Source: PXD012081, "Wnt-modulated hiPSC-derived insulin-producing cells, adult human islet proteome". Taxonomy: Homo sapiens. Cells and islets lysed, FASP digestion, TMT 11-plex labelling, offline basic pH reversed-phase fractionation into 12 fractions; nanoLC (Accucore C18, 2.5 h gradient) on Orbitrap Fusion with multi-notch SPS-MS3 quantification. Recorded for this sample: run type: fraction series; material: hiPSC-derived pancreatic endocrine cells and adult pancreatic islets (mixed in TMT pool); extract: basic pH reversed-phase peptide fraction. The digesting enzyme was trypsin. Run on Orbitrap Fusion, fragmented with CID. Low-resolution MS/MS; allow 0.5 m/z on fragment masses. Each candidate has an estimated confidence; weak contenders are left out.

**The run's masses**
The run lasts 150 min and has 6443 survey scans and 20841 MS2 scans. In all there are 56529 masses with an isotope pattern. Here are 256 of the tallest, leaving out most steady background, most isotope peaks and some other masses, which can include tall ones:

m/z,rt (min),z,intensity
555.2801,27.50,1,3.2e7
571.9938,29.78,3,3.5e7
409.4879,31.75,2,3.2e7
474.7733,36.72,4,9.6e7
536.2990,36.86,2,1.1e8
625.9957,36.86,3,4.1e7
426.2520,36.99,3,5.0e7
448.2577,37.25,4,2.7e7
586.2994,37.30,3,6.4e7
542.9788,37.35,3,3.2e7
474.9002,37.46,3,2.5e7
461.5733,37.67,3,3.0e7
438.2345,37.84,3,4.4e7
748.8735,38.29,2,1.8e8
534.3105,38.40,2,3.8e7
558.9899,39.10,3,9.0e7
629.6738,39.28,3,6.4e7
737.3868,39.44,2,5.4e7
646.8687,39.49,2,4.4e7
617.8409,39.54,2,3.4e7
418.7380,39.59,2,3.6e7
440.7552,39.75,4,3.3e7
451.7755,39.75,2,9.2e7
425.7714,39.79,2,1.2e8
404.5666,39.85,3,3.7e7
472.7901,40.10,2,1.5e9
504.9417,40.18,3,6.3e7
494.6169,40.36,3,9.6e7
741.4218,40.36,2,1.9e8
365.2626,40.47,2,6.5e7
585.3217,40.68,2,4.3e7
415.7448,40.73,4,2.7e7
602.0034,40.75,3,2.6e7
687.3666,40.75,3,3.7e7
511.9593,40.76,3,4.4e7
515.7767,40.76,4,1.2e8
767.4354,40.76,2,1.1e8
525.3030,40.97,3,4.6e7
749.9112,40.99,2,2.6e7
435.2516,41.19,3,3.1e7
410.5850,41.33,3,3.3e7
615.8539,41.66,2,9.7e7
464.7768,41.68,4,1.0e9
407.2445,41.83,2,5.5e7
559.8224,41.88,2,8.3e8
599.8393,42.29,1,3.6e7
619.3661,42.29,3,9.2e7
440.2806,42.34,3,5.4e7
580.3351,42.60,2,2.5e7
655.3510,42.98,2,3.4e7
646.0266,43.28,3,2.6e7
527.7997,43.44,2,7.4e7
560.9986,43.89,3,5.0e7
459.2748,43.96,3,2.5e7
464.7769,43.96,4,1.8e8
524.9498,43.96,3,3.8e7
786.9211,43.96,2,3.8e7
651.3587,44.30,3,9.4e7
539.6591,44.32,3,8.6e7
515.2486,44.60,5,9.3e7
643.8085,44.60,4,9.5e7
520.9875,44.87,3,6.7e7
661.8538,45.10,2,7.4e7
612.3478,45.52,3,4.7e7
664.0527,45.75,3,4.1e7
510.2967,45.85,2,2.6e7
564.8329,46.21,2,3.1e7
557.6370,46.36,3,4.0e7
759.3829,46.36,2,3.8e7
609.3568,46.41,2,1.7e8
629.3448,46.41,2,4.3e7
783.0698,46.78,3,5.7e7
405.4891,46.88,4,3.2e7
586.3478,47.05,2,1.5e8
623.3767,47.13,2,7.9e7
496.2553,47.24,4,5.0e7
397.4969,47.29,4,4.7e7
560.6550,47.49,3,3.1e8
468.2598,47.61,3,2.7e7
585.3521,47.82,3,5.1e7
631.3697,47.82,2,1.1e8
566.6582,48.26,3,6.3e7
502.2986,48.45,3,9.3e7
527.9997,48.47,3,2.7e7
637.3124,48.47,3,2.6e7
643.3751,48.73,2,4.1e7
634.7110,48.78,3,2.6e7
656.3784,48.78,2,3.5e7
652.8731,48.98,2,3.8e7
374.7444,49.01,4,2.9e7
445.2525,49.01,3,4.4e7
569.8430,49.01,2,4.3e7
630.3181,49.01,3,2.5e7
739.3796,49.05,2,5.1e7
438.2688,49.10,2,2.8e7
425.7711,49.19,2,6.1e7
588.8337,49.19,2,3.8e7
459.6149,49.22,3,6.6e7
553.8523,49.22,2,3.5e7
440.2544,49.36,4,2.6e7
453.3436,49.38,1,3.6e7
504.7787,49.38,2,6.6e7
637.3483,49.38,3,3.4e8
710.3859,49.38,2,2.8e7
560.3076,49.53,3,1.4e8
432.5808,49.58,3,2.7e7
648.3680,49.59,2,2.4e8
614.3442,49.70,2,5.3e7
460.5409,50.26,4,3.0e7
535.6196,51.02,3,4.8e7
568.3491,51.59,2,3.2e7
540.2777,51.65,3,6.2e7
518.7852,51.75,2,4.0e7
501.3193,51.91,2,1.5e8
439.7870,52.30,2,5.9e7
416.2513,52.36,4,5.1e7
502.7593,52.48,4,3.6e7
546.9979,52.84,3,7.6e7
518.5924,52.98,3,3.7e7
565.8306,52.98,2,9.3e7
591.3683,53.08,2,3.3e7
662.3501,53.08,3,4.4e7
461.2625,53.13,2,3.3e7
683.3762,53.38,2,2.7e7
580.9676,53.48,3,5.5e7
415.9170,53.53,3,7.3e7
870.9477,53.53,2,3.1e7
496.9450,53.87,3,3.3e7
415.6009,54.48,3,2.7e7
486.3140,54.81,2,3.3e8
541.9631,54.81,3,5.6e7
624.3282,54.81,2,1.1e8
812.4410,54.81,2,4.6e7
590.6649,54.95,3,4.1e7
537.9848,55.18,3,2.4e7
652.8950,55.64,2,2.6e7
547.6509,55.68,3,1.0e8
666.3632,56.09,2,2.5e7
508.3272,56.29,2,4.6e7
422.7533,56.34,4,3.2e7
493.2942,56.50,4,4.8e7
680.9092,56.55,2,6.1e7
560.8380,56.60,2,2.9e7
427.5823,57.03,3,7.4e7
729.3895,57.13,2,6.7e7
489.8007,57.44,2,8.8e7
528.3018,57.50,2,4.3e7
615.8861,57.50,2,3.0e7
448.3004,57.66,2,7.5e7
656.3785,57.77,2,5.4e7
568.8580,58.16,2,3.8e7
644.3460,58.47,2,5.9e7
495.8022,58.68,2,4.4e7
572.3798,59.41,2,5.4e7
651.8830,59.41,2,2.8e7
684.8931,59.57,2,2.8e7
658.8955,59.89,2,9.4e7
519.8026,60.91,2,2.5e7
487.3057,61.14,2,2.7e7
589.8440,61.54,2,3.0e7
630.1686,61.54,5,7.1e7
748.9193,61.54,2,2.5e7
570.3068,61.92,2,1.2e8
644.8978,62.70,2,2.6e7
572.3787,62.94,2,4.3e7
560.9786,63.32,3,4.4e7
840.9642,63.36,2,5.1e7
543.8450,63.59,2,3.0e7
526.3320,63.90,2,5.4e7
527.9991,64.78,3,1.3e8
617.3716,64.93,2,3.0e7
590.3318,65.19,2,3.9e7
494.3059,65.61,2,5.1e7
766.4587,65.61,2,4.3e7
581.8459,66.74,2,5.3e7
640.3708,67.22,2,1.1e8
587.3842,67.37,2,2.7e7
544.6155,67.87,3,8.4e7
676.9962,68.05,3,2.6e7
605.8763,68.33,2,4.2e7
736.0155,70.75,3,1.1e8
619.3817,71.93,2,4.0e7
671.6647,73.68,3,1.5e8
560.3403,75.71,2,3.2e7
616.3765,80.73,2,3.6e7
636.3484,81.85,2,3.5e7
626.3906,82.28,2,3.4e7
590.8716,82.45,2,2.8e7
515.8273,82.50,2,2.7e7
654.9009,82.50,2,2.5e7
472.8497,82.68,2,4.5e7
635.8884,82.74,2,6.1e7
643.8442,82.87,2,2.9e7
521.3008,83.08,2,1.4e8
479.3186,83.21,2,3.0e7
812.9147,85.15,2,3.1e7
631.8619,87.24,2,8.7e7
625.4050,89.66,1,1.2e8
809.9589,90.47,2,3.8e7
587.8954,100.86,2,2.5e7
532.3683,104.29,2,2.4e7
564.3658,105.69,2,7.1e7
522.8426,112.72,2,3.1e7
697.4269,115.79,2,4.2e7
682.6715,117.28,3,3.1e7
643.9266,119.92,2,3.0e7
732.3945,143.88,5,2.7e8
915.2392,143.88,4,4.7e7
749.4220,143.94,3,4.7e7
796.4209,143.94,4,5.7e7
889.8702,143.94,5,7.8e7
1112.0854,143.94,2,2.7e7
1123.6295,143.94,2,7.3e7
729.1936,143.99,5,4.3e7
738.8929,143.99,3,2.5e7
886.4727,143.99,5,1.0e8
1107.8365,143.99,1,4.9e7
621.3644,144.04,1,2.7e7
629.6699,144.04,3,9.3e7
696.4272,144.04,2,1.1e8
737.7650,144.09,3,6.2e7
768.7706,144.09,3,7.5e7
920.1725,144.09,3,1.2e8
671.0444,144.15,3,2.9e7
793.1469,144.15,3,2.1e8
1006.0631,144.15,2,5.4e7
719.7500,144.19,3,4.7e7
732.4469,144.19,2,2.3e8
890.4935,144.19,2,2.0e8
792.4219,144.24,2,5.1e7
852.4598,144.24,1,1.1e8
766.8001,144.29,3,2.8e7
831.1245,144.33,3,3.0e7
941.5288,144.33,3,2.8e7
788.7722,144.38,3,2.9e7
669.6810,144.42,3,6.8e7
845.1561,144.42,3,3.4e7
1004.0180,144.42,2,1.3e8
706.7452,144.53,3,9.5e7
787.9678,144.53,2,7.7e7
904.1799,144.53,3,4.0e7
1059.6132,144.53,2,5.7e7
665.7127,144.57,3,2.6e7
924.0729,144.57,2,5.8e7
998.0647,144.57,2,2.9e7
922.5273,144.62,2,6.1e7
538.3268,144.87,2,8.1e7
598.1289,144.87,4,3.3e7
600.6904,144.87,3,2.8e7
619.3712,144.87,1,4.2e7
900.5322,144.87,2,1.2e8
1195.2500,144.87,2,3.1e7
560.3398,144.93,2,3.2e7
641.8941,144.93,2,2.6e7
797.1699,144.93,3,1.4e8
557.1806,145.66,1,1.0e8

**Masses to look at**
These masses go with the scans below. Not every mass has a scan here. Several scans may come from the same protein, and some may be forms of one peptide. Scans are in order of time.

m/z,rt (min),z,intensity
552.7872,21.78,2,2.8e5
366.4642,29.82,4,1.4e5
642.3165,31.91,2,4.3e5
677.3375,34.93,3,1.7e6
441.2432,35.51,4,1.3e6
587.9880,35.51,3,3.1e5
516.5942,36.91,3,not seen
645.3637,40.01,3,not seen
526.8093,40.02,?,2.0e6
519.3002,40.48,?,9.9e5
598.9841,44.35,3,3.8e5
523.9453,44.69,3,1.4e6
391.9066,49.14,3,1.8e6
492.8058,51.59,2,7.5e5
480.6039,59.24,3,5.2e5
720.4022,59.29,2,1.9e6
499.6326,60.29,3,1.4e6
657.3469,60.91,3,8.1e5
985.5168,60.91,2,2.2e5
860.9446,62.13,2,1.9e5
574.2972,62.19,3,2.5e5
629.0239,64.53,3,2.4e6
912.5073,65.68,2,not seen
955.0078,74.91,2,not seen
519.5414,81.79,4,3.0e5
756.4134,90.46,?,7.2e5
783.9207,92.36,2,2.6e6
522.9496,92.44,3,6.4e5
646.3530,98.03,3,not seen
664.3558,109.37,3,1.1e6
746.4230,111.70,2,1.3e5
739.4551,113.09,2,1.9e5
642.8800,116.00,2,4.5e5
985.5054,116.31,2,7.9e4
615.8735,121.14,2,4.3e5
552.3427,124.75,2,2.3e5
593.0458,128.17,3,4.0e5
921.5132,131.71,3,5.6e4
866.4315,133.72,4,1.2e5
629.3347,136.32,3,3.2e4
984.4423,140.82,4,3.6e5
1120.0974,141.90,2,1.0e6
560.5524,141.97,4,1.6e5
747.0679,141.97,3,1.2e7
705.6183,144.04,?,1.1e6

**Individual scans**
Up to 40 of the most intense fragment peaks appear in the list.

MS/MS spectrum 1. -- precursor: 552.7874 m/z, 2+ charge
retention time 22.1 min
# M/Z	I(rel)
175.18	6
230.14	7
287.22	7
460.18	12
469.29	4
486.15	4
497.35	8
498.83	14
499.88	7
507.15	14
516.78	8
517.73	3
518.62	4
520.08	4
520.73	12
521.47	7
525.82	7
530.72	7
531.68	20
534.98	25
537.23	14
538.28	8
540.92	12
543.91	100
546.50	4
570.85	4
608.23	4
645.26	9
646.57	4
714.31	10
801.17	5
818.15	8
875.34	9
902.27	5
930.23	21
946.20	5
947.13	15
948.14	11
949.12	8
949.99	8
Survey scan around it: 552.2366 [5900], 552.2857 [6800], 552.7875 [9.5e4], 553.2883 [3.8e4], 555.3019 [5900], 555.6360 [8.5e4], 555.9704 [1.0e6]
Best hit: [+229.1629]-GPLGC[+57.0215]SER
Confidence: good
Could also be: none
From: Cation-independent mannose-6-phosphate receptor (IGF2R, P11717)
Matched peaks: 175.18 is y1; 287.22 is b1; 469.29 is a3; 497.35 is b3; 543.91 is prec-H2O²⁺; 608.23 is y5; 714.31 is b5; 818.15 is y7; 902.27 is a7; 930.23 is b7

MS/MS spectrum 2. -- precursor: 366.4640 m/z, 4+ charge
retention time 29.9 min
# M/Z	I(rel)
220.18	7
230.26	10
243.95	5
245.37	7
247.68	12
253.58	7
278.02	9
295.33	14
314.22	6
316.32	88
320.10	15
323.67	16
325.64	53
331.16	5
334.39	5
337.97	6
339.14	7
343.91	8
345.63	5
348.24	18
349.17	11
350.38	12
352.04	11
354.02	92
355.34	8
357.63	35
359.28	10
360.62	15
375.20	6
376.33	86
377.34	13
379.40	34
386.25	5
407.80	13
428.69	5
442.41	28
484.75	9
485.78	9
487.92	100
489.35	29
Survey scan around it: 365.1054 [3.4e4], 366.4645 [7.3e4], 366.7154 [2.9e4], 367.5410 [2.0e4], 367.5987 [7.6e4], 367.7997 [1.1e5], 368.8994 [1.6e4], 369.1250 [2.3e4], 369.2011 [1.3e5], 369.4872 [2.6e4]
Best hit: [+229.1629]-RSFHGC[+57.0215]IK[+229.1629]
Confidence: firm
Could also be: none
From: Laminin subunit alpha-1 (LAMA1, P25391)
Matched peaks: 325.64 is b6³⁺ or y3²⁺; 354.02 is y4²⁺; 359.28 is y1-NH3; 376.33 is y1; 377.34 is y1 13C; 379.40 is b4²⁺; 386.25 is b1; 407.80 is b5²⁺; 487.92 is b6²⁺; 489.35 is y2

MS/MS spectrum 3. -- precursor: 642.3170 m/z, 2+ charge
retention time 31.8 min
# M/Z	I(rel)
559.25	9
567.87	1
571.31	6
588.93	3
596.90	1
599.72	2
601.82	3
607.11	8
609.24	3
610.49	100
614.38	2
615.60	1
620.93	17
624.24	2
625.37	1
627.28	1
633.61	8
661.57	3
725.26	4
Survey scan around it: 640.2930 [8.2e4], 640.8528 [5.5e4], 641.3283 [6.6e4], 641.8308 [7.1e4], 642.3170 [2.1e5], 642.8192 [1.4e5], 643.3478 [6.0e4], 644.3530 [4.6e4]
Best hit: [+229.1629]-DVDQM[+15.9949]FQR
Confidence: good
Could also be: none
From: Guanylate-binding protein 2 (GBP2, P32456)
Matched peaks: 559.25 is b3; 725.26 is y5

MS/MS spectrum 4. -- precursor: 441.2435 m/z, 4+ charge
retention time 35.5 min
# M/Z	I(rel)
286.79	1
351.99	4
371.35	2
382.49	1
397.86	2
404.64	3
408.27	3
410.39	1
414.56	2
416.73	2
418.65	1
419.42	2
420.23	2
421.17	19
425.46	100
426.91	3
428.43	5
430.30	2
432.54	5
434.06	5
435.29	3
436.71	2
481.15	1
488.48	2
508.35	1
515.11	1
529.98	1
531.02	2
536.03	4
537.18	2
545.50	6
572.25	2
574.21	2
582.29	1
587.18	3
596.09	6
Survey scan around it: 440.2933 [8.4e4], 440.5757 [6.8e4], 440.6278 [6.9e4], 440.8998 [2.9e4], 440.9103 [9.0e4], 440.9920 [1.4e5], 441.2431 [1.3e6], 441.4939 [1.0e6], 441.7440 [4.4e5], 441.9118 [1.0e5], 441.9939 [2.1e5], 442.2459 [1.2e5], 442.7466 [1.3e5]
Best hit: [+229.1629]-K[+229.1629]DLC[+57.0215]NTHLM[+15.9949]R
Confidence: firm
Could also be: none
From: DNA-dependent protein kinase catalytic subunit (PRKDC, P78527)
Matched peaks: -

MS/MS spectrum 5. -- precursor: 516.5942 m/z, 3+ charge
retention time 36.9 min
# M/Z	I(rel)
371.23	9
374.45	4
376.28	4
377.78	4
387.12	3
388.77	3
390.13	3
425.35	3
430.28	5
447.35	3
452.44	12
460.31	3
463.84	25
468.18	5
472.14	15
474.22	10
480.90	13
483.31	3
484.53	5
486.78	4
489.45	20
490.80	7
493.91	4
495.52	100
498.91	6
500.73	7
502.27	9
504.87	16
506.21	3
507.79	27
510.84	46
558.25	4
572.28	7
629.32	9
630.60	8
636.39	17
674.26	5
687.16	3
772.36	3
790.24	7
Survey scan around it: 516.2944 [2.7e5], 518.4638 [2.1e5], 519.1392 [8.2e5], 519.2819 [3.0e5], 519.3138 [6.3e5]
Best hit: [+229.1629]-C[+57.0215]PAAM[+15.9949]TVM[+15.9949]HLR
Confidence: firm
Could also be: none
From: Polycomb complex protein BMI-1 (BMI1, P35226)
Matched peaks: 390.13 is b1; 425.35 is y3; 460.31 is y7²⁺; 495.52 is y8²⁺; 510.84 is prec-H2O³⁺; 558.25 is b3; 572.28 is y4; 629.32 is b4; 772.36 is y6

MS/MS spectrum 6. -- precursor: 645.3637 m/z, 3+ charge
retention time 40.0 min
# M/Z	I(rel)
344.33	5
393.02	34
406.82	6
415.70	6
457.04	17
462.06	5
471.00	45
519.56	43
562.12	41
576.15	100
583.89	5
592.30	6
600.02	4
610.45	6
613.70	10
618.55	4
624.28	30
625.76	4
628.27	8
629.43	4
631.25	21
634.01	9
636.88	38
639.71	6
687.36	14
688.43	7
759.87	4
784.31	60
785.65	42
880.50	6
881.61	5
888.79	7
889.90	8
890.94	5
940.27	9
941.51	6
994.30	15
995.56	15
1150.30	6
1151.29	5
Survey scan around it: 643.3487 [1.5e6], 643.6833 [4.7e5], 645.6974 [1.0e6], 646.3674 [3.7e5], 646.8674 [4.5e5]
Best hit: [+229.1629]-RPNQSQPLPPSSLQR
Confidence: firm
Could also be: none
From: Nicastrin (NCSTN, Q92542)
Matched peaks: 393.02 is y7²⁺; 406.82 is b5²⁺; 471.00 is b6²⁺; 519.56 is b7²⁺; 562.12 is y10²⁺; 576.15 is b8²⁺; 624.28 is b9²⁺; 687.36 is y6; 688.43 is y6 13C; 759.87 is b12²⁺; 784.31 is y7; 880.50 is b14²⁺; 940.27 is b6; 994.30 is y9; 1150.30 is b8; 1151.29 is b8 13C

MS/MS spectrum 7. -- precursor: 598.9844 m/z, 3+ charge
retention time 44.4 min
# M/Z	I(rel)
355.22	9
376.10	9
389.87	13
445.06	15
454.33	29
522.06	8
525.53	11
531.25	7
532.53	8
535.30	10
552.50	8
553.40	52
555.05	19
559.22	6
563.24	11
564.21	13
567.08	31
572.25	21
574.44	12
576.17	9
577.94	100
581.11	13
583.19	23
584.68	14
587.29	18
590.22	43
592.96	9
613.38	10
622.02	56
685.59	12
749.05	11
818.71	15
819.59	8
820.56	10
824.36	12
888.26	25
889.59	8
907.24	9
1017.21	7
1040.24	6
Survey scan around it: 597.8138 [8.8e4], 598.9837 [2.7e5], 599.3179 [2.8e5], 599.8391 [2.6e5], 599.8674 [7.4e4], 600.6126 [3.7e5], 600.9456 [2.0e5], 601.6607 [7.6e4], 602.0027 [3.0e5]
Best hit: [+229.1629]-VSHPQEPM[+15.9949]LTASPR
Confidence: good
Could also be: none
From: Carboxyl-terminal PDZ ligand of neuronal nitric oxide synthase protein (NOS1AP, O75052)
Matched peaks: 389.87 is b5²⁺; 445.06 is y8²⁺; 454.33 is b6²⁺; 531.25 is y5; 535.30 is b3-H2O; 553.40 is b3; 576.17 is b8²⁺; 622.02 is y11²⁺; 888.26 is y8; 889.59 is b6-H2O

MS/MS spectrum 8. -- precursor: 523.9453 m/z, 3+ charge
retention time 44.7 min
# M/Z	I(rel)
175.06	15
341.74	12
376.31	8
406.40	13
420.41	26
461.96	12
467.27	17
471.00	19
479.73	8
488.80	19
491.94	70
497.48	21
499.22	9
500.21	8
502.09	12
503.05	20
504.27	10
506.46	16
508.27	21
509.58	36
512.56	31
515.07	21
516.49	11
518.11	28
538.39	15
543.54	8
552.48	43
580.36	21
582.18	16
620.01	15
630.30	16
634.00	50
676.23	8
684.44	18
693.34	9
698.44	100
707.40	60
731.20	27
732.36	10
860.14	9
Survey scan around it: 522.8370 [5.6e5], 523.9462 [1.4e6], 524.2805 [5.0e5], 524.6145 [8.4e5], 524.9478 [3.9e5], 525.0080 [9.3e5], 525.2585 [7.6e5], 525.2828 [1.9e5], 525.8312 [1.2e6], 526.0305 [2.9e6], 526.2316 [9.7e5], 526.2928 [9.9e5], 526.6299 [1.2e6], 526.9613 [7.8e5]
Best hit: [+229.1629]-RPNLETYYER
Confidence: firm
Could also be: none
From: Ganglioside-induced differentiation-associated protein 1 (GDAP1, Q8TB36)
Matched peaks: 175.06 is y1; 420.41 is b5²⁺; 461.96 is b6-H2O²⁺; 467.27 is y3; 471.00 is b6²⁺; 518.11 is prec-H2O³⁺; 543.54 is b7-H2O²⁺; 552.48 is b7²⁺; 580.36 is b3-NH3; 630.30 is y4; 634.00 is b8²⁺; 693.34 is b4-NH3; 698.44 is b9²⁺; 731.20 is y5; 732.36 is y5 13C

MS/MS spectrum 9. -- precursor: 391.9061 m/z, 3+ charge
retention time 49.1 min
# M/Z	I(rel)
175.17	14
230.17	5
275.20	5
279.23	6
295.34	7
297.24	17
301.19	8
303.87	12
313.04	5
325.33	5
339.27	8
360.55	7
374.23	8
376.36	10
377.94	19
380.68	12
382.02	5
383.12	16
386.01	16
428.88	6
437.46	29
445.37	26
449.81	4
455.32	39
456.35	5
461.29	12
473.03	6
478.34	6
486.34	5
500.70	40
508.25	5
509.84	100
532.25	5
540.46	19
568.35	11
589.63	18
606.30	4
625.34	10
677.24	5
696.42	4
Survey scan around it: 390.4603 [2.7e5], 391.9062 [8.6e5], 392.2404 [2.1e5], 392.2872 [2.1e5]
Best hit: [+229.1629]-APGLGAFRR
Confidence: firm
Could also be: none
From: DNA-dependent protein kinase catalytic subunit (PRKDC, P78527)
Matched peaks: 175.17 is y1; 275.20 is y4²⁺; 301.19 is b1; 303.87 is y5²⁺; 386.01 is prec-H2O³⁺; 437.46 is y8²⁺; 455.32 is b3; 456.35 is b3 13C; 461.29 is y3-NH3; 478.34 is y3; 500.70 is b8²⁺; 532.25 is y4-NH3; 568.35 is b4; 606.30 is y5; 625.34 is b5; 696.42 is b6

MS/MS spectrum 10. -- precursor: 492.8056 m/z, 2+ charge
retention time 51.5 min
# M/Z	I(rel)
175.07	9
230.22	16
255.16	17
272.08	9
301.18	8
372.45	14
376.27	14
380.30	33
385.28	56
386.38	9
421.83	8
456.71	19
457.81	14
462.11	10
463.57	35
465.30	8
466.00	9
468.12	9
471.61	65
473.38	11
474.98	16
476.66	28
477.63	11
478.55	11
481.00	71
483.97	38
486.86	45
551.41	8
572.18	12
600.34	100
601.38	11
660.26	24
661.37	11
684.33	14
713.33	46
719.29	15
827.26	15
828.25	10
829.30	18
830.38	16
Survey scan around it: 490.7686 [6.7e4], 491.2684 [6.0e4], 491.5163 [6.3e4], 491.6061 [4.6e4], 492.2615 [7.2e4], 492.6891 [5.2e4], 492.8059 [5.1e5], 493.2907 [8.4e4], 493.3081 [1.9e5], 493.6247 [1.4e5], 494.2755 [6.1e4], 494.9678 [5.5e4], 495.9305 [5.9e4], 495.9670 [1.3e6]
Best hit: [+229.1629]-AAVELPR
Confidence: firm
Could also be: none
From: TNF receptor-associated factor 4 (TRAF4, Q9BUZ4)
Matched peaks: 175.07 is y1; 255.16 is y2-NH3; 272.08 is y2; 301.18 is b1; 372.45 is b2; 385.28 is y3; 386.38 is y3 13C; 471.61 is b3; 483.97 is prec-H2O²⁺; 600.34 is b4; 601.38 is b4 13C; 684.33 is y6; 713.33 is b5

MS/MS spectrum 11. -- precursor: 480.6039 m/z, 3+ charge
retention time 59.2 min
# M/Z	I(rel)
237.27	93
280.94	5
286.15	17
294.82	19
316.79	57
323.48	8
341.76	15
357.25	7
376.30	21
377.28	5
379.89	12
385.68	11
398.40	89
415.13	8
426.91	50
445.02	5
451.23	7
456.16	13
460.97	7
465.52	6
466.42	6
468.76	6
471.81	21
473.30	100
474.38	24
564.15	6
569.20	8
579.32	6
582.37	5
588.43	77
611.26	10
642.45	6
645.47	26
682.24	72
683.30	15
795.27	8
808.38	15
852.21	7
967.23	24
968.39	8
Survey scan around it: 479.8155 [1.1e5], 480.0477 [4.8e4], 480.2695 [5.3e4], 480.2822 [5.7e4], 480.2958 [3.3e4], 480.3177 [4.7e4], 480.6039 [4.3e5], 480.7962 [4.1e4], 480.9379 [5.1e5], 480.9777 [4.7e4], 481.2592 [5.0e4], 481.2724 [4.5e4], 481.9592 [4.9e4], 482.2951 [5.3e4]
Best hit: [+229.1629]-M[+15.9949]YAALGDPK[+229.1629]
Confidence: firm
Could also be: none
From: DNA-dependent protein kinase catalytic subunit (PRKDC, P78527)
Matched peaks: 237.27 is y2²⁺; 294.82 is y3²⁺; 323.48 is y4²⁺; 341.76 is b4²⁺; 376.30 is y1; 379.89 is y5²⁺; 398.40 is b5²⁺; 415.13 is y6²⁺; 426.91 is b6²⁺; 456.16 is y2-NH3; 473.30 is y2; 474.38 is y2 13C; 588.43 is y3; 611.26 is b3; 645.47 is y4; 682.24 is b4; 683.30 is b4 13C; 795.27 is b5; 967.23 is b7; 968.39 is b7 13C

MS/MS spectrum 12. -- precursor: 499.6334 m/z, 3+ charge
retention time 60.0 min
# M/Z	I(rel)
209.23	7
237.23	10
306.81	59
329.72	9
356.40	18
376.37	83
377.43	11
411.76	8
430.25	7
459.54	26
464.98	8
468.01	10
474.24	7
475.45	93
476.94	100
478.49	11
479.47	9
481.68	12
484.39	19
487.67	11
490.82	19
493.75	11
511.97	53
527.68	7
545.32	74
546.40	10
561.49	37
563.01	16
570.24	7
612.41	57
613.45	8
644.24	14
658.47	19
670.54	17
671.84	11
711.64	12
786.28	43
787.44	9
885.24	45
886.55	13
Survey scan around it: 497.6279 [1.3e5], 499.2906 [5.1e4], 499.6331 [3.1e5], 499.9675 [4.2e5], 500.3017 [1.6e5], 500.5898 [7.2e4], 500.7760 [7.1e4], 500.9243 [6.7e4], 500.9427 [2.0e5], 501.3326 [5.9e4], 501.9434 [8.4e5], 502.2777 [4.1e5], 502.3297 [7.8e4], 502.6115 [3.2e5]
Best hit: [+229.1629]-EADLQVHVK[+229.1629]
Confidence: firm
Could also be: none
From: Zinc finger protein 423 (ZNF423, Q2M1K9)
Matched peaks: 306.81 is y3²⁺; 329.72 is b4²⁺; 356.40 is y4²⁺; 376.37 is y1; 377.43 is y1 13C; 430.25 is b2; 475.45 is y2; 476.94 is y6²⁺; 493.75 is prec-H2O³⁺; 511.97 is b7²⁺; 545.32 is b3; 546.40 is b3 13C; 561.49 is b8²⁺; 570.24 is y8²⁺; 612.41 is y3; 613.45 is y3 13C; 658.47 is b4; 711.64 is y4

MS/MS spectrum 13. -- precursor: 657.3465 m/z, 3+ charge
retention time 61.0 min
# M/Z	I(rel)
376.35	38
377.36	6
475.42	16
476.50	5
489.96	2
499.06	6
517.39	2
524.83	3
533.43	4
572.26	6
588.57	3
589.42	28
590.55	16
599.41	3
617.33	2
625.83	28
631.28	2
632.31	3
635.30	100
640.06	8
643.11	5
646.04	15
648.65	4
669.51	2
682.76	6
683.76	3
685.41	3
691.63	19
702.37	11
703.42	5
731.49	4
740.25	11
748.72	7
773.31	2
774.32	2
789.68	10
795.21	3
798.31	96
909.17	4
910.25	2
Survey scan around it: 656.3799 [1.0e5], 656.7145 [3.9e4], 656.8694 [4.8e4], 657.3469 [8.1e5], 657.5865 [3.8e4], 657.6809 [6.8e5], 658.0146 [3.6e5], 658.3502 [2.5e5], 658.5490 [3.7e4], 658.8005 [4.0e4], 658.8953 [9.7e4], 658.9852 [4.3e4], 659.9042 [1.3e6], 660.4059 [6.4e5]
Best hit: [+229.1629]-SAEDYNSSNALNVK[+229.1629]
Confidence: firm
Could also be: none
From: Serine/threonine-protein kinase PAK 1 (PAK1, Q13153)
Matched peaks: 376.35 is y1; 377.36 is y1 13C; 475.42 is y2; 476.50 is y2 13C; 517.39 is b3; 588.57 is y9²⁺; 589.42 is y3; 599.41 is b9²⁺; 625.83 is b10-H2O²⁺; 632.31 is b4; 691.63 is b11²⁺; 702.37 is y4; 703.42 is y4 13C; 798.31 is b13²⁺

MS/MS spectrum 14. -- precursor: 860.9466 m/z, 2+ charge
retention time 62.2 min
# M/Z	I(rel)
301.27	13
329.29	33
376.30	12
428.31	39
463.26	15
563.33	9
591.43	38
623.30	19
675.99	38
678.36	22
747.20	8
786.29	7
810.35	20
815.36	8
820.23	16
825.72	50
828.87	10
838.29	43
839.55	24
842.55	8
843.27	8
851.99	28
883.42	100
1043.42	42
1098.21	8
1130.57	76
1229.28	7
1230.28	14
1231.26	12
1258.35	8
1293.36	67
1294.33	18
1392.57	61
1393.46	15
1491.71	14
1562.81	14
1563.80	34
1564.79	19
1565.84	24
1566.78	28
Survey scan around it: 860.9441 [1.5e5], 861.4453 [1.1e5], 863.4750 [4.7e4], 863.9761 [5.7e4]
Best hit: [+229.1629]-VVYSC[+57.0215]PYC[+57.0215]SK[+229.1629]
Confidence: firm
Could also be: none
From: Zinc finger protein 423 (ZNF423, Q2M1K9)
Matched peaks: 301.27 is a1; 329.29 is b1; 376.30 is y1; 428.31 is b2; 463.26 is y2; 563.33 is a3; 591.43 is b3; 623.30 is y3; 678.36 is b4; 786.29 is y4; 810.35 is a5; 838.29 is b5; 851.99 is prec-H2O²⁺; 883.42 is y5; 1043.42 is y6; 1130.57 is y7; 1293.36 is y8; 1294.33 is y8 13C; 1392.57 is y9; 1393.46 is y9 13C

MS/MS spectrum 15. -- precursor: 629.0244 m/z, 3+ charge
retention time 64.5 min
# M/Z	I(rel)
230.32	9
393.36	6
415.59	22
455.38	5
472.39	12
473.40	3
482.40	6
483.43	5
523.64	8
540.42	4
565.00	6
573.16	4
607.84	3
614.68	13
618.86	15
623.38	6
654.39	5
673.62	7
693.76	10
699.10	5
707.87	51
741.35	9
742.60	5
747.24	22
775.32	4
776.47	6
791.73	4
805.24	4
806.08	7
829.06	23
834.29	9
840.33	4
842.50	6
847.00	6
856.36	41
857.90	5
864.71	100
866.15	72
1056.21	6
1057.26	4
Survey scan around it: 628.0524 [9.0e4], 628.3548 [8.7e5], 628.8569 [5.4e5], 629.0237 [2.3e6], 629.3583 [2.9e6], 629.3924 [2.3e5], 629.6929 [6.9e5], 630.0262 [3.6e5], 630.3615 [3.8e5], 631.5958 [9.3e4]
Best hit: [+229.1629]-YFNSVSEK[+229.1629]PVTR
Confidence: firm
Could also be: none
From: Laminin subunit alpha-1 (LAMA1, P25391)
Matched peaks: 393.36 is b1; 415.59 is y5²⁺; 472.39 is y4; 473.40 is y4 13C; 523.64 is y7²⁺; 540.42 is b2; 573.16 is y8²⁺; 654.39 is b3; 673.62 is y10²⁺; 707.87 is b8²⁺; 741.35 is b4; 747.24 is y11²⁺ or b9-H2O²⁺; 840.33 is b5; 847.00 is b11-H2O²⁺; 856.36 is b11²⁺

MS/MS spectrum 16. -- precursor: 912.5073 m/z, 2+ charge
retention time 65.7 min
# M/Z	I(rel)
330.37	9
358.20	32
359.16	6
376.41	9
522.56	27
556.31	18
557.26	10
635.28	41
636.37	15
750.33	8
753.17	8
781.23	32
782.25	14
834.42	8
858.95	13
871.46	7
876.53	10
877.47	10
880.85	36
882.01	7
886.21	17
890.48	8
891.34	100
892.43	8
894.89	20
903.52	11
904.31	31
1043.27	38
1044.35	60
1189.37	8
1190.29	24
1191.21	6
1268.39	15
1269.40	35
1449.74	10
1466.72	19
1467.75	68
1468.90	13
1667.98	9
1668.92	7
Best hit: [+229.1629]-QPTPQPPVDC[+57.0215]VK[+229.1629]
Confidence: firm
Could also be: none
From: Loricrin (LORICRIN, P23490)
Matched peaks: 330.37 is a1; 358.20 is b1; 376.41 is y1; 522.56 is y7²⁺; 556.31 is b3; 635.28 is y3; 750.33 is y4; 753.17 is a5; 781.23 is b5; 782.25 is b5 13C; 903.52 is prec-H2O²⁺; 904.31 is prec-NH3²⁺; 1043.27 is y7; 1189.37 is b9; 1268.39 is y9; 1449.74 is y11-NH3; 1466.72 is y11

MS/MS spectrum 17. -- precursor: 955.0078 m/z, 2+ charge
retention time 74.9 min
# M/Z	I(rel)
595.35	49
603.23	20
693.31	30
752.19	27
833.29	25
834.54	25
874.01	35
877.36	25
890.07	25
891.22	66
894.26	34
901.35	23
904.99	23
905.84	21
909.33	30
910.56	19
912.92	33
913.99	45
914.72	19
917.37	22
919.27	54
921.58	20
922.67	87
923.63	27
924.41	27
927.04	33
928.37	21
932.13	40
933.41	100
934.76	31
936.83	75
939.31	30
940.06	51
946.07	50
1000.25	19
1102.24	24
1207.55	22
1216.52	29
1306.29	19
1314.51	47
Best hit: [+229.1629]-STC[+57.0215]DSENLAVINK[+229.1629]
Confidence: good
Could also be: none
From: Transcriptional repressor NF-X1 (NFX1, Q12986)
Matched peaks: 603.23 is y3; 693.31 is b4; 752.19 is a5; 909.33 is b6; 946.07 is prec-H2O²⁺; 1207.55 is b9; 1216.52 is y9

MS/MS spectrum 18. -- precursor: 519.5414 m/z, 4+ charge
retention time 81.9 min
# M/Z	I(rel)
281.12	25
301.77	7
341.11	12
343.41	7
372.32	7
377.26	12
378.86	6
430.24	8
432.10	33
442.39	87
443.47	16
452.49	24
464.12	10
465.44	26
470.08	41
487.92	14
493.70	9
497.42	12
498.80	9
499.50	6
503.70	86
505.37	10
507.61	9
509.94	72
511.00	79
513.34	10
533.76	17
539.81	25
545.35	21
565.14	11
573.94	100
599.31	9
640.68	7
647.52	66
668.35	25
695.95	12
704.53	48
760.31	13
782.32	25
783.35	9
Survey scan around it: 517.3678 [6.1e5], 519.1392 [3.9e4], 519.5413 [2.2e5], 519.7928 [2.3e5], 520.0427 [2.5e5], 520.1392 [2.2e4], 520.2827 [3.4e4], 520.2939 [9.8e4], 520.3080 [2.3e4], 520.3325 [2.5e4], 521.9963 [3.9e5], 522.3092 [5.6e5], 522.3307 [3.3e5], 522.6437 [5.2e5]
Best hit: [+229.1629]-LVPENFQDFHSK[+229.1629]R
Confidence: firm
Could also be: none
From: Laminin subunit alpha-1 (LAMA1, P25391)
Matched peaks: 343.41 is b1; 378.86 is y4²⁺; 432.10 is y8³⁺; 442.39 is b2; 443.47 is b2 13C; 452.49 is y5²⁺; 465.44 is b6²⁺; 470.08 is y9³⁺; 509.94 is y6²⁺; 573.94 is y7²⁺; 647.52 is y8²⁺; 668.35 is b4; 704.53 is y9²⁺; 782.32 is b5; 783.35 is b5 13C

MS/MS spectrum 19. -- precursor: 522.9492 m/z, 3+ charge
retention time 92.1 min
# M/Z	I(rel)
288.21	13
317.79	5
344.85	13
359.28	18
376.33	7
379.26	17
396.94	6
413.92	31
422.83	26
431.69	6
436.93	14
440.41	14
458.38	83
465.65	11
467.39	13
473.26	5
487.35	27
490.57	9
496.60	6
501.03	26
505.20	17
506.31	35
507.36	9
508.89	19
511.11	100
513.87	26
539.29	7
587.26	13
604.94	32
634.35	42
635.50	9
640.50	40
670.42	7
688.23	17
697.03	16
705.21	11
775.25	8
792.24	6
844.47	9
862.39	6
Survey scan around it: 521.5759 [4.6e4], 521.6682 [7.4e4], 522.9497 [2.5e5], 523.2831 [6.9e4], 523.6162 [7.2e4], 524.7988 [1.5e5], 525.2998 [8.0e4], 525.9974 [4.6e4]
Best hit: [+229.1629]-EDITSSAQFALR
Confidence: firm
Could also be: none
From: Zinc finger RNA-binding protein (ZFR, Q96KR1)
Matched peaks: 288.21 is y2; 317.79 is y5²⁺; 359.28 is y3 or b1; 396.94 is y7²⁺; 422.83 is b6-H2O²⁺; 440.41 is y8²⁺; 458.38 is b7-H2O²⁺; 467.39 is b7²⁺; 490.57 is y9²⁺; 506.31 is y4; 507.36 is y4 13C; 587.26 is b3; 604.94 is y11²⁺ or b9²⁺; 634.35 is y5; 635.50 is y5 13C; 640.50 is b10²⁺; 670.42 is b4-H2O; 697.03 is b11²⁺; 705.21 is y6; 775.25 is b5; 792.24 is y7; 844.47 is b6-H2O; 862.39 is b6

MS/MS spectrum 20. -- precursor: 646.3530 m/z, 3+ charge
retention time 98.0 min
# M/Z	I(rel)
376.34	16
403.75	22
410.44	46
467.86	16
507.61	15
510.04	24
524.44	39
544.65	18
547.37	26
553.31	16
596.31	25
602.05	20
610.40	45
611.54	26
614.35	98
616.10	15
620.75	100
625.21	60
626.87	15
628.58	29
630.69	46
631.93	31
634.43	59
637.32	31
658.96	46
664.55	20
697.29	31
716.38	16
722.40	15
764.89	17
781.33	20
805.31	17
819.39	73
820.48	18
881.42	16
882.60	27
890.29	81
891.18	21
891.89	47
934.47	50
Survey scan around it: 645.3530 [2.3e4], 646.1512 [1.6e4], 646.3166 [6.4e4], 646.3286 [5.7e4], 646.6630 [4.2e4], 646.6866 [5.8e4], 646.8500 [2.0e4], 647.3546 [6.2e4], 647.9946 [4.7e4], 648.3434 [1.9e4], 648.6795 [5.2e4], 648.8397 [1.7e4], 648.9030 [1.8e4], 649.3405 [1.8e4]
Best hit: [+229.1629]-EFNEGQIAPPSHLIR
Confidence: firm
Could also be: none
From: Tumor protein 63 (TP63, Q9H3D4)
Matched peaks: 410.44 is y7²⁺; 524.44 is b7²⁺; 625.21 is y5; 716.38 is y13²⁺; 722.40 is y6; 819.39 is y7; 820.48 is y7 13C; 890.29 is y8; 891.18 is y8 13C; 934.47 is b6

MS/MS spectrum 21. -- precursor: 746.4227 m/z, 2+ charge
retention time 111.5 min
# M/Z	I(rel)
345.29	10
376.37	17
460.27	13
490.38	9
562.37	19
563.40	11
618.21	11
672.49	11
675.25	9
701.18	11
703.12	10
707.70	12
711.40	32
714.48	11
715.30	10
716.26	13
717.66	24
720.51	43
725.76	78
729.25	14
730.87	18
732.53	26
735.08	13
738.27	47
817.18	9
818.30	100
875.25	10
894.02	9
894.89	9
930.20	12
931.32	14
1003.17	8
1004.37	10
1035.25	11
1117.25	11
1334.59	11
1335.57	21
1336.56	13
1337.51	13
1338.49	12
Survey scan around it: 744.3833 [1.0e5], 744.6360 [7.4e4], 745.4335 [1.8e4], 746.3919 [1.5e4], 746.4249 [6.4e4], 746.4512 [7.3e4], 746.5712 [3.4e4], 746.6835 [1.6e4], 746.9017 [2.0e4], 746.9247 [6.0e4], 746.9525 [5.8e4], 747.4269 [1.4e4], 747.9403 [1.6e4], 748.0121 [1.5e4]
Best hit: [+229.1629]-DIC[+57.0215]QAIWK[+229.1629]
Confidence: good
Could also be: none
From: HEAT repeat-containing protein 5A (HEATR5A, Q86XA9)
Matched peaks: 345.29 is b1; 376.37 is y1; 562.37 is y2; 618.21 is b3; 675.25 is y3; 729.25 is b4-NH3; 738.27 is prec-NH3²⁺; 817.18 is b5

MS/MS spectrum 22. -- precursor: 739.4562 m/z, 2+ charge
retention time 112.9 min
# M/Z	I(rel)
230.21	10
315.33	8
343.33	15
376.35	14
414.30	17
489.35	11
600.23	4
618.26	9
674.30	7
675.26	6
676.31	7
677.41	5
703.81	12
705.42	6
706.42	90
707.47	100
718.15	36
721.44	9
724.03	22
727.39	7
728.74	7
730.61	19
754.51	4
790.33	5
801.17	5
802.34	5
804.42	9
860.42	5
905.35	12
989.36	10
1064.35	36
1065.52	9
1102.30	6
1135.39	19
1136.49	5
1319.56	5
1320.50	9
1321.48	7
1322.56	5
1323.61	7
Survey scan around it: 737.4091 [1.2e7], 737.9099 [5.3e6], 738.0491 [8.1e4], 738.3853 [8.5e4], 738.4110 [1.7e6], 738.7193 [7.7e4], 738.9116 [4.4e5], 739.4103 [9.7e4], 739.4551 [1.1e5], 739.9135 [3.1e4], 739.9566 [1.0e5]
Best hit: [+229.1629]-IAPYSVEIK[+229.1629]
Confidence: firm
Could also be: none
From: DNA-dependent protein kinase catalytic subunit (PRKDC, P78527)
Matched peaks: 315.33 is a1; 343.33 is b1; 376.35 is y1; 414.30 is b2; 489.35 is y2; 600.23 is y3-H2O; 618.26 is y3; 674.30 is b4; 730.61 is prec-H2O²⁺; 804.42 is y5; 860.42 is b6; 989.36 is b7; 1064.35 is y7; 1065.52 is y7 13C; 1135.39 is y8; 1136.49 is y8 13C

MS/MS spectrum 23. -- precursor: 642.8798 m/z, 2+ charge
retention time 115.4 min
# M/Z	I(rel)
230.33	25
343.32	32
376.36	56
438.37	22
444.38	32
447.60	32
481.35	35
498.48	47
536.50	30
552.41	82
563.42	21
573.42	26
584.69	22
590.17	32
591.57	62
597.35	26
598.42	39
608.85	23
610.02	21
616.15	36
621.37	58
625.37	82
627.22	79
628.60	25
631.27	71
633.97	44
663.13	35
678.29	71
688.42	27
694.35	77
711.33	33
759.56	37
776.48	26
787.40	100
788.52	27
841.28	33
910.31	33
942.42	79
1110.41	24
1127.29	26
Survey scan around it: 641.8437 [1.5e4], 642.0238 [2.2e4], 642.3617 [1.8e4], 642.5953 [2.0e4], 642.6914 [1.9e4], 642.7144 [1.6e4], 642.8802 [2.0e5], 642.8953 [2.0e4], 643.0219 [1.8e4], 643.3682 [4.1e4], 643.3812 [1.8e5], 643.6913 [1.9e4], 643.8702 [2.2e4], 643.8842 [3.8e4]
Best hit: [+229.1629]-LTFPVPPER
Confidence: firm
Could also be: none
From: Membrane-associated phosphatidylinositol transfer protein 1 (PITPNM1, O00562)
Matched peaks: 343.32 is b1; 444.38 is b2; 498.48 is y4; 563.42 is a3; 573.42 is b3-H2O; 591.57 is b3; 597.35 is y5; 633.97 is prec-H2O²⁺; 688.42 is b4; 694.35 is y6; 787.40 is b5; 788.52 is b5 13C; 841.28 is y7; 942.42 is y8; 1110.41 is b8

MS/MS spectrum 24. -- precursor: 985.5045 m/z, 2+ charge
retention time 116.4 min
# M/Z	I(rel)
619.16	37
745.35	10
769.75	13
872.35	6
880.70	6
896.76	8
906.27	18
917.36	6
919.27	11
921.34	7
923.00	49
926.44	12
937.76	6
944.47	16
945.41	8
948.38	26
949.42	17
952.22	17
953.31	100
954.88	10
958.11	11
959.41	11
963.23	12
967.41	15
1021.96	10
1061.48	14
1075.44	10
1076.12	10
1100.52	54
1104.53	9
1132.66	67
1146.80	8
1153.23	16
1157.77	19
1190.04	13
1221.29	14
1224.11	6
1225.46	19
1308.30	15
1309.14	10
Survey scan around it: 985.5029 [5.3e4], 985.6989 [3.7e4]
Best hit: unknown

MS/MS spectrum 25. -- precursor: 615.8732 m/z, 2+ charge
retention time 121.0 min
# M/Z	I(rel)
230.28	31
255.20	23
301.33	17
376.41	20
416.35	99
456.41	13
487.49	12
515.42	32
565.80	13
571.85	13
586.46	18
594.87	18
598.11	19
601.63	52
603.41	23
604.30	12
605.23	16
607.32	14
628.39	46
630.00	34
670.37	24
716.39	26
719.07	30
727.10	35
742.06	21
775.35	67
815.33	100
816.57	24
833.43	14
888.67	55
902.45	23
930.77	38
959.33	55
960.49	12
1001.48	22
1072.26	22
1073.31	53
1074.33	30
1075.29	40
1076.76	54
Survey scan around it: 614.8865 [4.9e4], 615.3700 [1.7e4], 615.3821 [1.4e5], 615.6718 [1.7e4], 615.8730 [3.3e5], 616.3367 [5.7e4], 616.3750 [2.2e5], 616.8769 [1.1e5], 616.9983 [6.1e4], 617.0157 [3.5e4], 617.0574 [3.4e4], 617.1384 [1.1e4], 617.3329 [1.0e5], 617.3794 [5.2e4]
Best hit: [+229.1629]-ADVLFIAPR
Confidence: firm
Could also be: none
From: Nicastrin (NCSTN, Q92542)
Matched peaks: 255.20 is y2-NH3; 301.33 is b1; 416.35 is b2; 456.41 is y4; 487.49 is a3; 515.42 is b3; 586.46 is y5-NH3; 603.41 is y5; 628.39 is b4; 716.39 is y6; 775.35 is b5; 815.33 is y7; 888.67 is b6; 930.77 is y8

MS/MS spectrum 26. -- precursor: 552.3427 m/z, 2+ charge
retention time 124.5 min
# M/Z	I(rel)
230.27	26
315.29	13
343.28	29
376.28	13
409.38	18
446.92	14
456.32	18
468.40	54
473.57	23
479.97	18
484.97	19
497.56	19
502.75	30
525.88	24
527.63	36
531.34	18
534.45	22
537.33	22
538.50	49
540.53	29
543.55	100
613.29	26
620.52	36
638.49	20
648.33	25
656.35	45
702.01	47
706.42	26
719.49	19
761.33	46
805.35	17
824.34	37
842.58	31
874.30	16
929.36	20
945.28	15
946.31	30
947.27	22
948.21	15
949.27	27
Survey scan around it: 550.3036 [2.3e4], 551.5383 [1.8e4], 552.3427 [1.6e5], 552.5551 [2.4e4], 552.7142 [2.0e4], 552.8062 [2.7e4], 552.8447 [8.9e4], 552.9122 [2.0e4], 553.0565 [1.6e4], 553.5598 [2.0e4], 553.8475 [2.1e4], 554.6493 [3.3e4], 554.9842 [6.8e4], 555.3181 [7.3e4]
Best hit: [+229.1629]-LISIWSR
Confidence: firm
Could also be: none
From: Small subunit processome component 20 homolog (UTP20, O75691)
Matched peaks: 315.29 is a1; 343.28 is b1; 456.32 is b2; 543.55 is prec-H2O²⁺; 638.49 is b4-H2O; 648.33 is y5; 656.35 is b4; 761.33 is y6; 842.58 is b5; 929.36 is b6

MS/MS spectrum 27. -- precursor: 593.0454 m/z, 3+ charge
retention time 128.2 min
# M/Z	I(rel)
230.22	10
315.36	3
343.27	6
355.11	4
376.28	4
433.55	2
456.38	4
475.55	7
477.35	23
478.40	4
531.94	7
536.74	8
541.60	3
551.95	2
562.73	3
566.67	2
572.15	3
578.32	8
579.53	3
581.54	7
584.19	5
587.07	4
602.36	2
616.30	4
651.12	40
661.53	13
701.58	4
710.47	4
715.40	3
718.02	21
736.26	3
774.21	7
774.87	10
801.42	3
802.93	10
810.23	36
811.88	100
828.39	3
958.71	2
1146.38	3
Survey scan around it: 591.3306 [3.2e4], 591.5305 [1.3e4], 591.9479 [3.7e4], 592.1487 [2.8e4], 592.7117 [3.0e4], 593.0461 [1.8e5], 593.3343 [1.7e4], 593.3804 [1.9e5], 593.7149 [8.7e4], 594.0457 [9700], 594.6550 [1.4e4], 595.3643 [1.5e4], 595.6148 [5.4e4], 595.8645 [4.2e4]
Best hit: [+229.1629]-LLC[+57.0215]VIK[+229.1629]DTK[+229.1629]
Confidence: firm
Could also be: none
From: Actin filament-associated protein 1 (AFAP1, Q8N556)
Matched peaks: 230.22 is y2-H2O²⁺; 315.36 is a1; 343.27 is b1; 376.28 is y1; 456.38 is b2; 475.55 is y4²⁺; 477.35 is y2; 478.40 is y2 13C; 531.94 is y5²⁺; 581.54 is y6²⁺; 587.07 is prec-H2O³⁺; 616.30 is b3; 651.12 is b7²⁺; 661.53 is y7²⁺; 701.58 is b8²⁺; 715.40 is b4; 718.02 is y8²⁺; 828.39 is b5

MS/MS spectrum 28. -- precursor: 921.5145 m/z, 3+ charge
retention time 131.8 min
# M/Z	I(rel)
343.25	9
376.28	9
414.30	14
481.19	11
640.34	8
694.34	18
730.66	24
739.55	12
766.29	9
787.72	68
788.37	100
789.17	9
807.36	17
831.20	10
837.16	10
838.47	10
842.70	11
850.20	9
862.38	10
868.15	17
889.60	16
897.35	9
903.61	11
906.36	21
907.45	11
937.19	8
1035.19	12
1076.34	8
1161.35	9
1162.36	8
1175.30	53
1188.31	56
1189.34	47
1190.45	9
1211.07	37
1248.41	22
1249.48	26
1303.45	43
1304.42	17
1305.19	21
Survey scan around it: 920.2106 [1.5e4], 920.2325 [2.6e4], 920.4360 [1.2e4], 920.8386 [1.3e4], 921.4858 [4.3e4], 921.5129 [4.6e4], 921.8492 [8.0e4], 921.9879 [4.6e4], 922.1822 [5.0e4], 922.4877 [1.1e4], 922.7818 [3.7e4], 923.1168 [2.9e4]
Relative to scan 22, this peptide measures about 1284.62 Da heavier. Shared peaks include that scan's b1, b2 and y1.
Best hit: [+229.1629]-IAPYSVEIK[+229.1629]N[+0.9840]TC[+57.0215]TSVYTK[+229.1629]
Confidence: firm
Could also be: none
From: DNA-dependent protein kinase catalytic subunit (PRKDC, P78527)
Matched peaks: 343.25 is b1; 376.28 is y1; 414.30 is b2; 640.34 is y3; 730.66 is b9²⁺; 739.55 is y4; 788.37 is b10²⁺; 807.36 is y17³⁺; 831.20 is y10²⁺; 838.47 is b11²⁺; 1175.30 is y16²⁺; 1188.31 is y8; 1189.34 is y8 13C; 1211.07 is y17²⁺; 1303.45 is y9; 1304.42 is y9 13C

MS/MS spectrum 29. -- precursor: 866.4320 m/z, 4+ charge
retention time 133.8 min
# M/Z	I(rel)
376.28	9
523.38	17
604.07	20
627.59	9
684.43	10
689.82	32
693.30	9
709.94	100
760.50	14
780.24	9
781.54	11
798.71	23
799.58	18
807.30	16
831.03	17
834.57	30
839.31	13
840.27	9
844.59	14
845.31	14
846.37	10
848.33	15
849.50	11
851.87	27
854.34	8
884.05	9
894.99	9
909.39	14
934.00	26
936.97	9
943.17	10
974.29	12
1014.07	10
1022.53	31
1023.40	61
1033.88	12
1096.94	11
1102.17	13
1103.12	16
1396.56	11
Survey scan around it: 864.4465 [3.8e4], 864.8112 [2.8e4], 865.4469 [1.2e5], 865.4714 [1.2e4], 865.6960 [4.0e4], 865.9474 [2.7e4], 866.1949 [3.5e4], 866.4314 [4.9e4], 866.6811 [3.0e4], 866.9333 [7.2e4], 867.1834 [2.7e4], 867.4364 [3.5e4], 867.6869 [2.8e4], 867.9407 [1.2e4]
Best hit: [+229.1629]-AK[+229.1629]PEGALQNNDGLYDPDC[+57.0215]DESGLFK[+229.1629] with a sodium ion in place of a proton (+21.982 Da); the site is not settled
Confidence: tentative
Could also be: none
From: Epithelial cell adhesion molecule (EPCAM, P16422), if the peptide is right
Matched peaks: 376.28 is y1; 523.38 is y2; 627.59 is b8²⁺; 684.43 is b9²⁺; 693.30 is y4; 709.94 is y10²⁺; 780.24 is y5; 884.05 is b13²⁺; 909.39 is y6; 934.00 is y14²⁺; 1014.07 is b15-H2O²⁺; 1023.40 is b15²⁺

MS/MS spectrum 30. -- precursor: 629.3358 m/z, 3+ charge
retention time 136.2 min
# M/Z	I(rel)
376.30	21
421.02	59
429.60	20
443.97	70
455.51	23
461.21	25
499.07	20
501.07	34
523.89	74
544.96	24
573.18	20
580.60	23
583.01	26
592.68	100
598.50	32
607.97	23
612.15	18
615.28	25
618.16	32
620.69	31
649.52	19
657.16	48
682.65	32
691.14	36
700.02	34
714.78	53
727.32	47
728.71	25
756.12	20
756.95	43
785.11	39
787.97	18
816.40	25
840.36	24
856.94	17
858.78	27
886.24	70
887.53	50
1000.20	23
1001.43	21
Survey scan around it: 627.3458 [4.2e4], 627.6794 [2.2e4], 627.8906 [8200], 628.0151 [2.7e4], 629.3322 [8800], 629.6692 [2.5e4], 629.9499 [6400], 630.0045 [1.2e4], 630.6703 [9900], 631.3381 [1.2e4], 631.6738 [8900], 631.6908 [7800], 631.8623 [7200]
Best hit: [+229.1629]-VIGVELC[+57.0215]PEAVEDAR
Confidence: good
Could also be: none
From: tRNA (uracil-5-)-methyltransferase homolog A (TRMT2A, Q8IZ69)
Matched peaks: 443.97 is y8²⁺; 499.07 is b3; 501.07 is b7²⁺; 523.89 is y9²⁺; 580.60 is y10²⁺; 598.50 is b4; 649.52 is b10²⁺; 727.32 is b5; 840.36 is b6; 856.94 is b14²⁺; 886.24 is y8

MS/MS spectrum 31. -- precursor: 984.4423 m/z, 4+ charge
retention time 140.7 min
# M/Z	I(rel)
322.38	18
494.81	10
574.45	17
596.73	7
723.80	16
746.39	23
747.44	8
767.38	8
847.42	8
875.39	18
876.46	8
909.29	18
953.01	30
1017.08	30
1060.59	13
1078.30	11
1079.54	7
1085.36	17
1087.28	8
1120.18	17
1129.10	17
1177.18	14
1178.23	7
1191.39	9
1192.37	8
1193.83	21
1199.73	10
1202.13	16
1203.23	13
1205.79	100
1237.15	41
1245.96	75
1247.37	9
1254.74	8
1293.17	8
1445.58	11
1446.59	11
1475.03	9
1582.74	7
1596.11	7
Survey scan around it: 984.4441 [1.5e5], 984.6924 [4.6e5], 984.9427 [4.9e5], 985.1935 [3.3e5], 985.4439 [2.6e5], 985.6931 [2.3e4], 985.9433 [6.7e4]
Best hit: [+229.1629]-VTGSASDC[+57.0215]ALC[+57.0215]AC[+57.0215]PHSPPASFSPTC[+57.0215]VLEGDHDFR
Confidence: good
Could also be: none
From: Laminin subunit alpha-1 (LAMA1, P25391)
Matched peaks: 322.38 is y2; 494.81 is y8²⁺; 574.45 is b4 or y4; 746.39 is y6; 747.44 is y6 13C; 847.42 is b7; 875.39 is y7; 876.46 is y7 13C; 909.29 is b15²⁺; 1078.30 is b9; 1085.36 is b19²⁺; 1177.18 is y21²⁺; 1191.39 is b10; 1192.37 is b10 13C; 1202.13 is b21²⁺; 1245.96 is b22²⁺; 1247.37 is y10; 1445.58 is y12; 1446.59 is y12 13C; 1582.74 is b13

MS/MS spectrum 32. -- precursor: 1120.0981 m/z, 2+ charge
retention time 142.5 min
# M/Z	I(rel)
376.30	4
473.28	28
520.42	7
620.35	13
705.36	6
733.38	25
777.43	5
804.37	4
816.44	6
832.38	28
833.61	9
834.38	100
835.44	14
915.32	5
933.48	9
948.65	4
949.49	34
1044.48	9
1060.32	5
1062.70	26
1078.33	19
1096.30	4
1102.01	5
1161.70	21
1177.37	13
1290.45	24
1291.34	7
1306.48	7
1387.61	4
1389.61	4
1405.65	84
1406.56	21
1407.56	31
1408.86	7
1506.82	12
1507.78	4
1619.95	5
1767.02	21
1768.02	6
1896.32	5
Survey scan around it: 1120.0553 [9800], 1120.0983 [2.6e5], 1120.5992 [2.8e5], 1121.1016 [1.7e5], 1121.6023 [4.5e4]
Best hit: [+229.1629]-GADFLVTEVENGGSLGSK[+229.1629] selected as M+1
Confidence: good
Could also be: none
From: Pyruvate kinase PKM (PKM, P14618)
Matched peaks: 376.30 is y1; 473.28 is b3; 520.42 is y3; 620.35 is b4; 705.36 is a5; 733.38 is b5; 777.43 is y6; 804.37 is a6; 816.44 is y7-H2O; 832.38 is b6; 834.38 is y7; 835.44 is y7 13C; 915.32 is b7-H2O; 933.48 is b7; 948.65 is y8; 1044.48 is b8-H2O; 1060.32 is y9-NH3; 1062.70 is b8; 1161.70 is b9; 1290.45 is b10; 1291.34 is b10 13C; 1387.61 is b11-NH3; 1389.61 is y12-NH3

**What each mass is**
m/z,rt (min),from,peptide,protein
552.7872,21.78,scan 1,[+229.1629]-GPLGC[+57.0215]SER,IGF2R
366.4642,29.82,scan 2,[+229.1629]-RSFHGC[+57.0215]IK[+229.1629],LAMA1
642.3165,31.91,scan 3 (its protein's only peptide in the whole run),[+229.1629]-DVDQM[+15.9949]FQR,GBP2 (rests on one peptide)
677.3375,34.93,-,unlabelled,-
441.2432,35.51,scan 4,[+229.1629]-K[+229.1629]DLC[+57.0215]NTHLM[+15.9949]R,PRKDC
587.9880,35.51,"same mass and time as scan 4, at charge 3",[+229.1629]-K[+229.1629]DLC[+57.0215]NTHLM[+15.9949]R,PRKDC
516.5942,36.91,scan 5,[+229.1629]-C[+57.0215]PAAM[+15.9949]TVM[+15.9949]HLR,BMI1
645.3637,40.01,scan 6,[+229.1629]-RPNQSQPLPPSSLQR,NCSTN
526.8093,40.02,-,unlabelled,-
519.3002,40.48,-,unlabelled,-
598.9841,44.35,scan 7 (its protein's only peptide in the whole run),[+229.1629]-VSHPQEPM[+15.9949]LTASPR,NOS1AP (rests on one peptide)
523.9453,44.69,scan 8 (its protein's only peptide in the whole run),[+229.1629]-RPNLETYYER,GDAP1 (rests on one peptide)
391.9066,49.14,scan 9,[+229.1629]-APGLGAFRR,PRKDC
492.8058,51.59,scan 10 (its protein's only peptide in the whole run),[+229.1629]-AAVELPR,TRAF4 (rests on one peptide)
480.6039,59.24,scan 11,[+229.1629]-M[+15.9949]YAALGDPK[+229.1629],PRKDC
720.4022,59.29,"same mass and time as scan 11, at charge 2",[+229.1629]-M[+15.9949]YAALGDPK[+229.1629],PRKDC
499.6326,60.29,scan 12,[+229.1629]-EADLQVHVK[+229.1629],ZNF423
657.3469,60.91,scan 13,[+229.1629]-SAEDYNSSNALNVK[+229.1629],PAK1
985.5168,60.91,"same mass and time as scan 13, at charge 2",[+229.1629]-SAEDYNSSNALNVK[+229.1629],PAK1
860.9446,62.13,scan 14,[+229.1629]-VVYSC[+57.0215]PYC[+57.0215]SK[+229.1629],ZNF423
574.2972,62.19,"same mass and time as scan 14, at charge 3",[+229.1629]-VVYSC[+57.0215]PYC[+57.0215]SK[+229.1629],ZNF423
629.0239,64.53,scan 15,[+229.1629]-YFNSVSEK[+229.1629]PVTR,LAMA1
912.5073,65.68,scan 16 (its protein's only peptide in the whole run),[+229.1629]-QPTPQPPVDC[+57.0215]VK[+229.1629],LORICRIN (rests on one peptide)
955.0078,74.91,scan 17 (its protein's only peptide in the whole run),[+229.1629]-STC[+57.0215]DSENLAVINK[+229.1629],NFX1 (rests on one peptide)
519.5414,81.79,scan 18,[+229.1629]-LVPENFQDFHSK[+229.1629]R,LAMA1
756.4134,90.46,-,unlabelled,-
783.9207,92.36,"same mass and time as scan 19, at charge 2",[+229.1629]-EDITSSAQFALR,ZFR
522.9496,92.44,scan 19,[+229.1629]-EDITSSAQFALR,ZFR
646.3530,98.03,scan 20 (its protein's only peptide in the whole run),[+229.1629]-EFNEGQIAPPSHLIR,TP63 (rests on one peptide)
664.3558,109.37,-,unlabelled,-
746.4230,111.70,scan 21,[+229.1629]-DIC[+57.0215]QAIWK[+229.1629],HEATR5A
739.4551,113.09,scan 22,[+229.1629]-IAPYSVEIK[+229.1629],PRKDC
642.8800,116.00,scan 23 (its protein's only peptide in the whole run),[+229.1629]-LTFPVPPER,PITPNM1 (rests on one peptide)
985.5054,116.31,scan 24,unlabelled,-
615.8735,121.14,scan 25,[+229.1629]-ADVLFIAPR,NCSTN
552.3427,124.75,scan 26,[+229.1629]-LISIWSR,UTP20
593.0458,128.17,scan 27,[+229.1629]-LLC[+57.0215]VIK[+229.1629]DTK[+229.1629],AFAP1
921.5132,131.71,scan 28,[+229.1629]-IAPYSVEIK[+229.1629]N[+0.9840]TC[+57.0215]TSVYTK[+229.1629],PRKDC
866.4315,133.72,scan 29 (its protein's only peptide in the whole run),"[+229.1629]-AK[+229.1629]PEGALQNNDGLYDPDC[+57.0215]DESGLFK[+229.1629] plus a sodium ion in place of a proton (+21.982 Da), site not determined (only a guess)","EPCAM, if the peptide is right (rests on one peptide)"
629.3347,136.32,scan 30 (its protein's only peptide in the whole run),[+229.1629]-VIGVELC[+57.0215]PEAVEDAR,TRMT2A (rests on one peptide)
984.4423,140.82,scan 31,[+229.1629]-VTGSASDC[+57.0215]ALC[+57.0215]AC[+57.0215]PHSPPASFSPTC[+57.0215]VLEGDHDFR,LAMA1
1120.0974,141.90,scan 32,[+229.1629]-GADFLVTEVENGGSLGSK[+229.1629] selected as M+1,PKM
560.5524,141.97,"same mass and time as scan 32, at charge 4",[+229.1629]-GADFLVTEVENGGSLGSK[+229.1629] selected as M+1,PKM
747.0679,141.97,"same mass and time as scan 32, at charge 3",[+229.1629]-GADFLVTEVENGGSLGSK[+229.1629] selected as M+1,PKM
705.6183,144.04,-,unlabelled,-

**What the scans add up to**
- Scans 2, 15, 18 and 31: 4 peptides of Laminin subunit alpha-1 (LAMA1, P25391). These scans cover residues 640-652, 1296-1307, 1442-1475 and 2641-2648 of its 3075 residues.
- Scans 4, 9, 11, 22 and 28: 5 peptides of DNA-dependent protein kinase catalytic subunit (PRKDC, P78527). These scans cover residues 100-117, 1361-1370 and 3613-3630 of its 4128 residues.
- Scans 6 and 25: 2 peptides of Nicastrin (NCSTN, Q92542). These scans cover residues 415-429 and 694-702 of its 709 residues.
- Scans 12 and 14: 2 peptides of Zinc finger protein 423 (ZNF423, Q2M1K9). These scans cover residues 407-416 and 762-770 of its 1284 residues.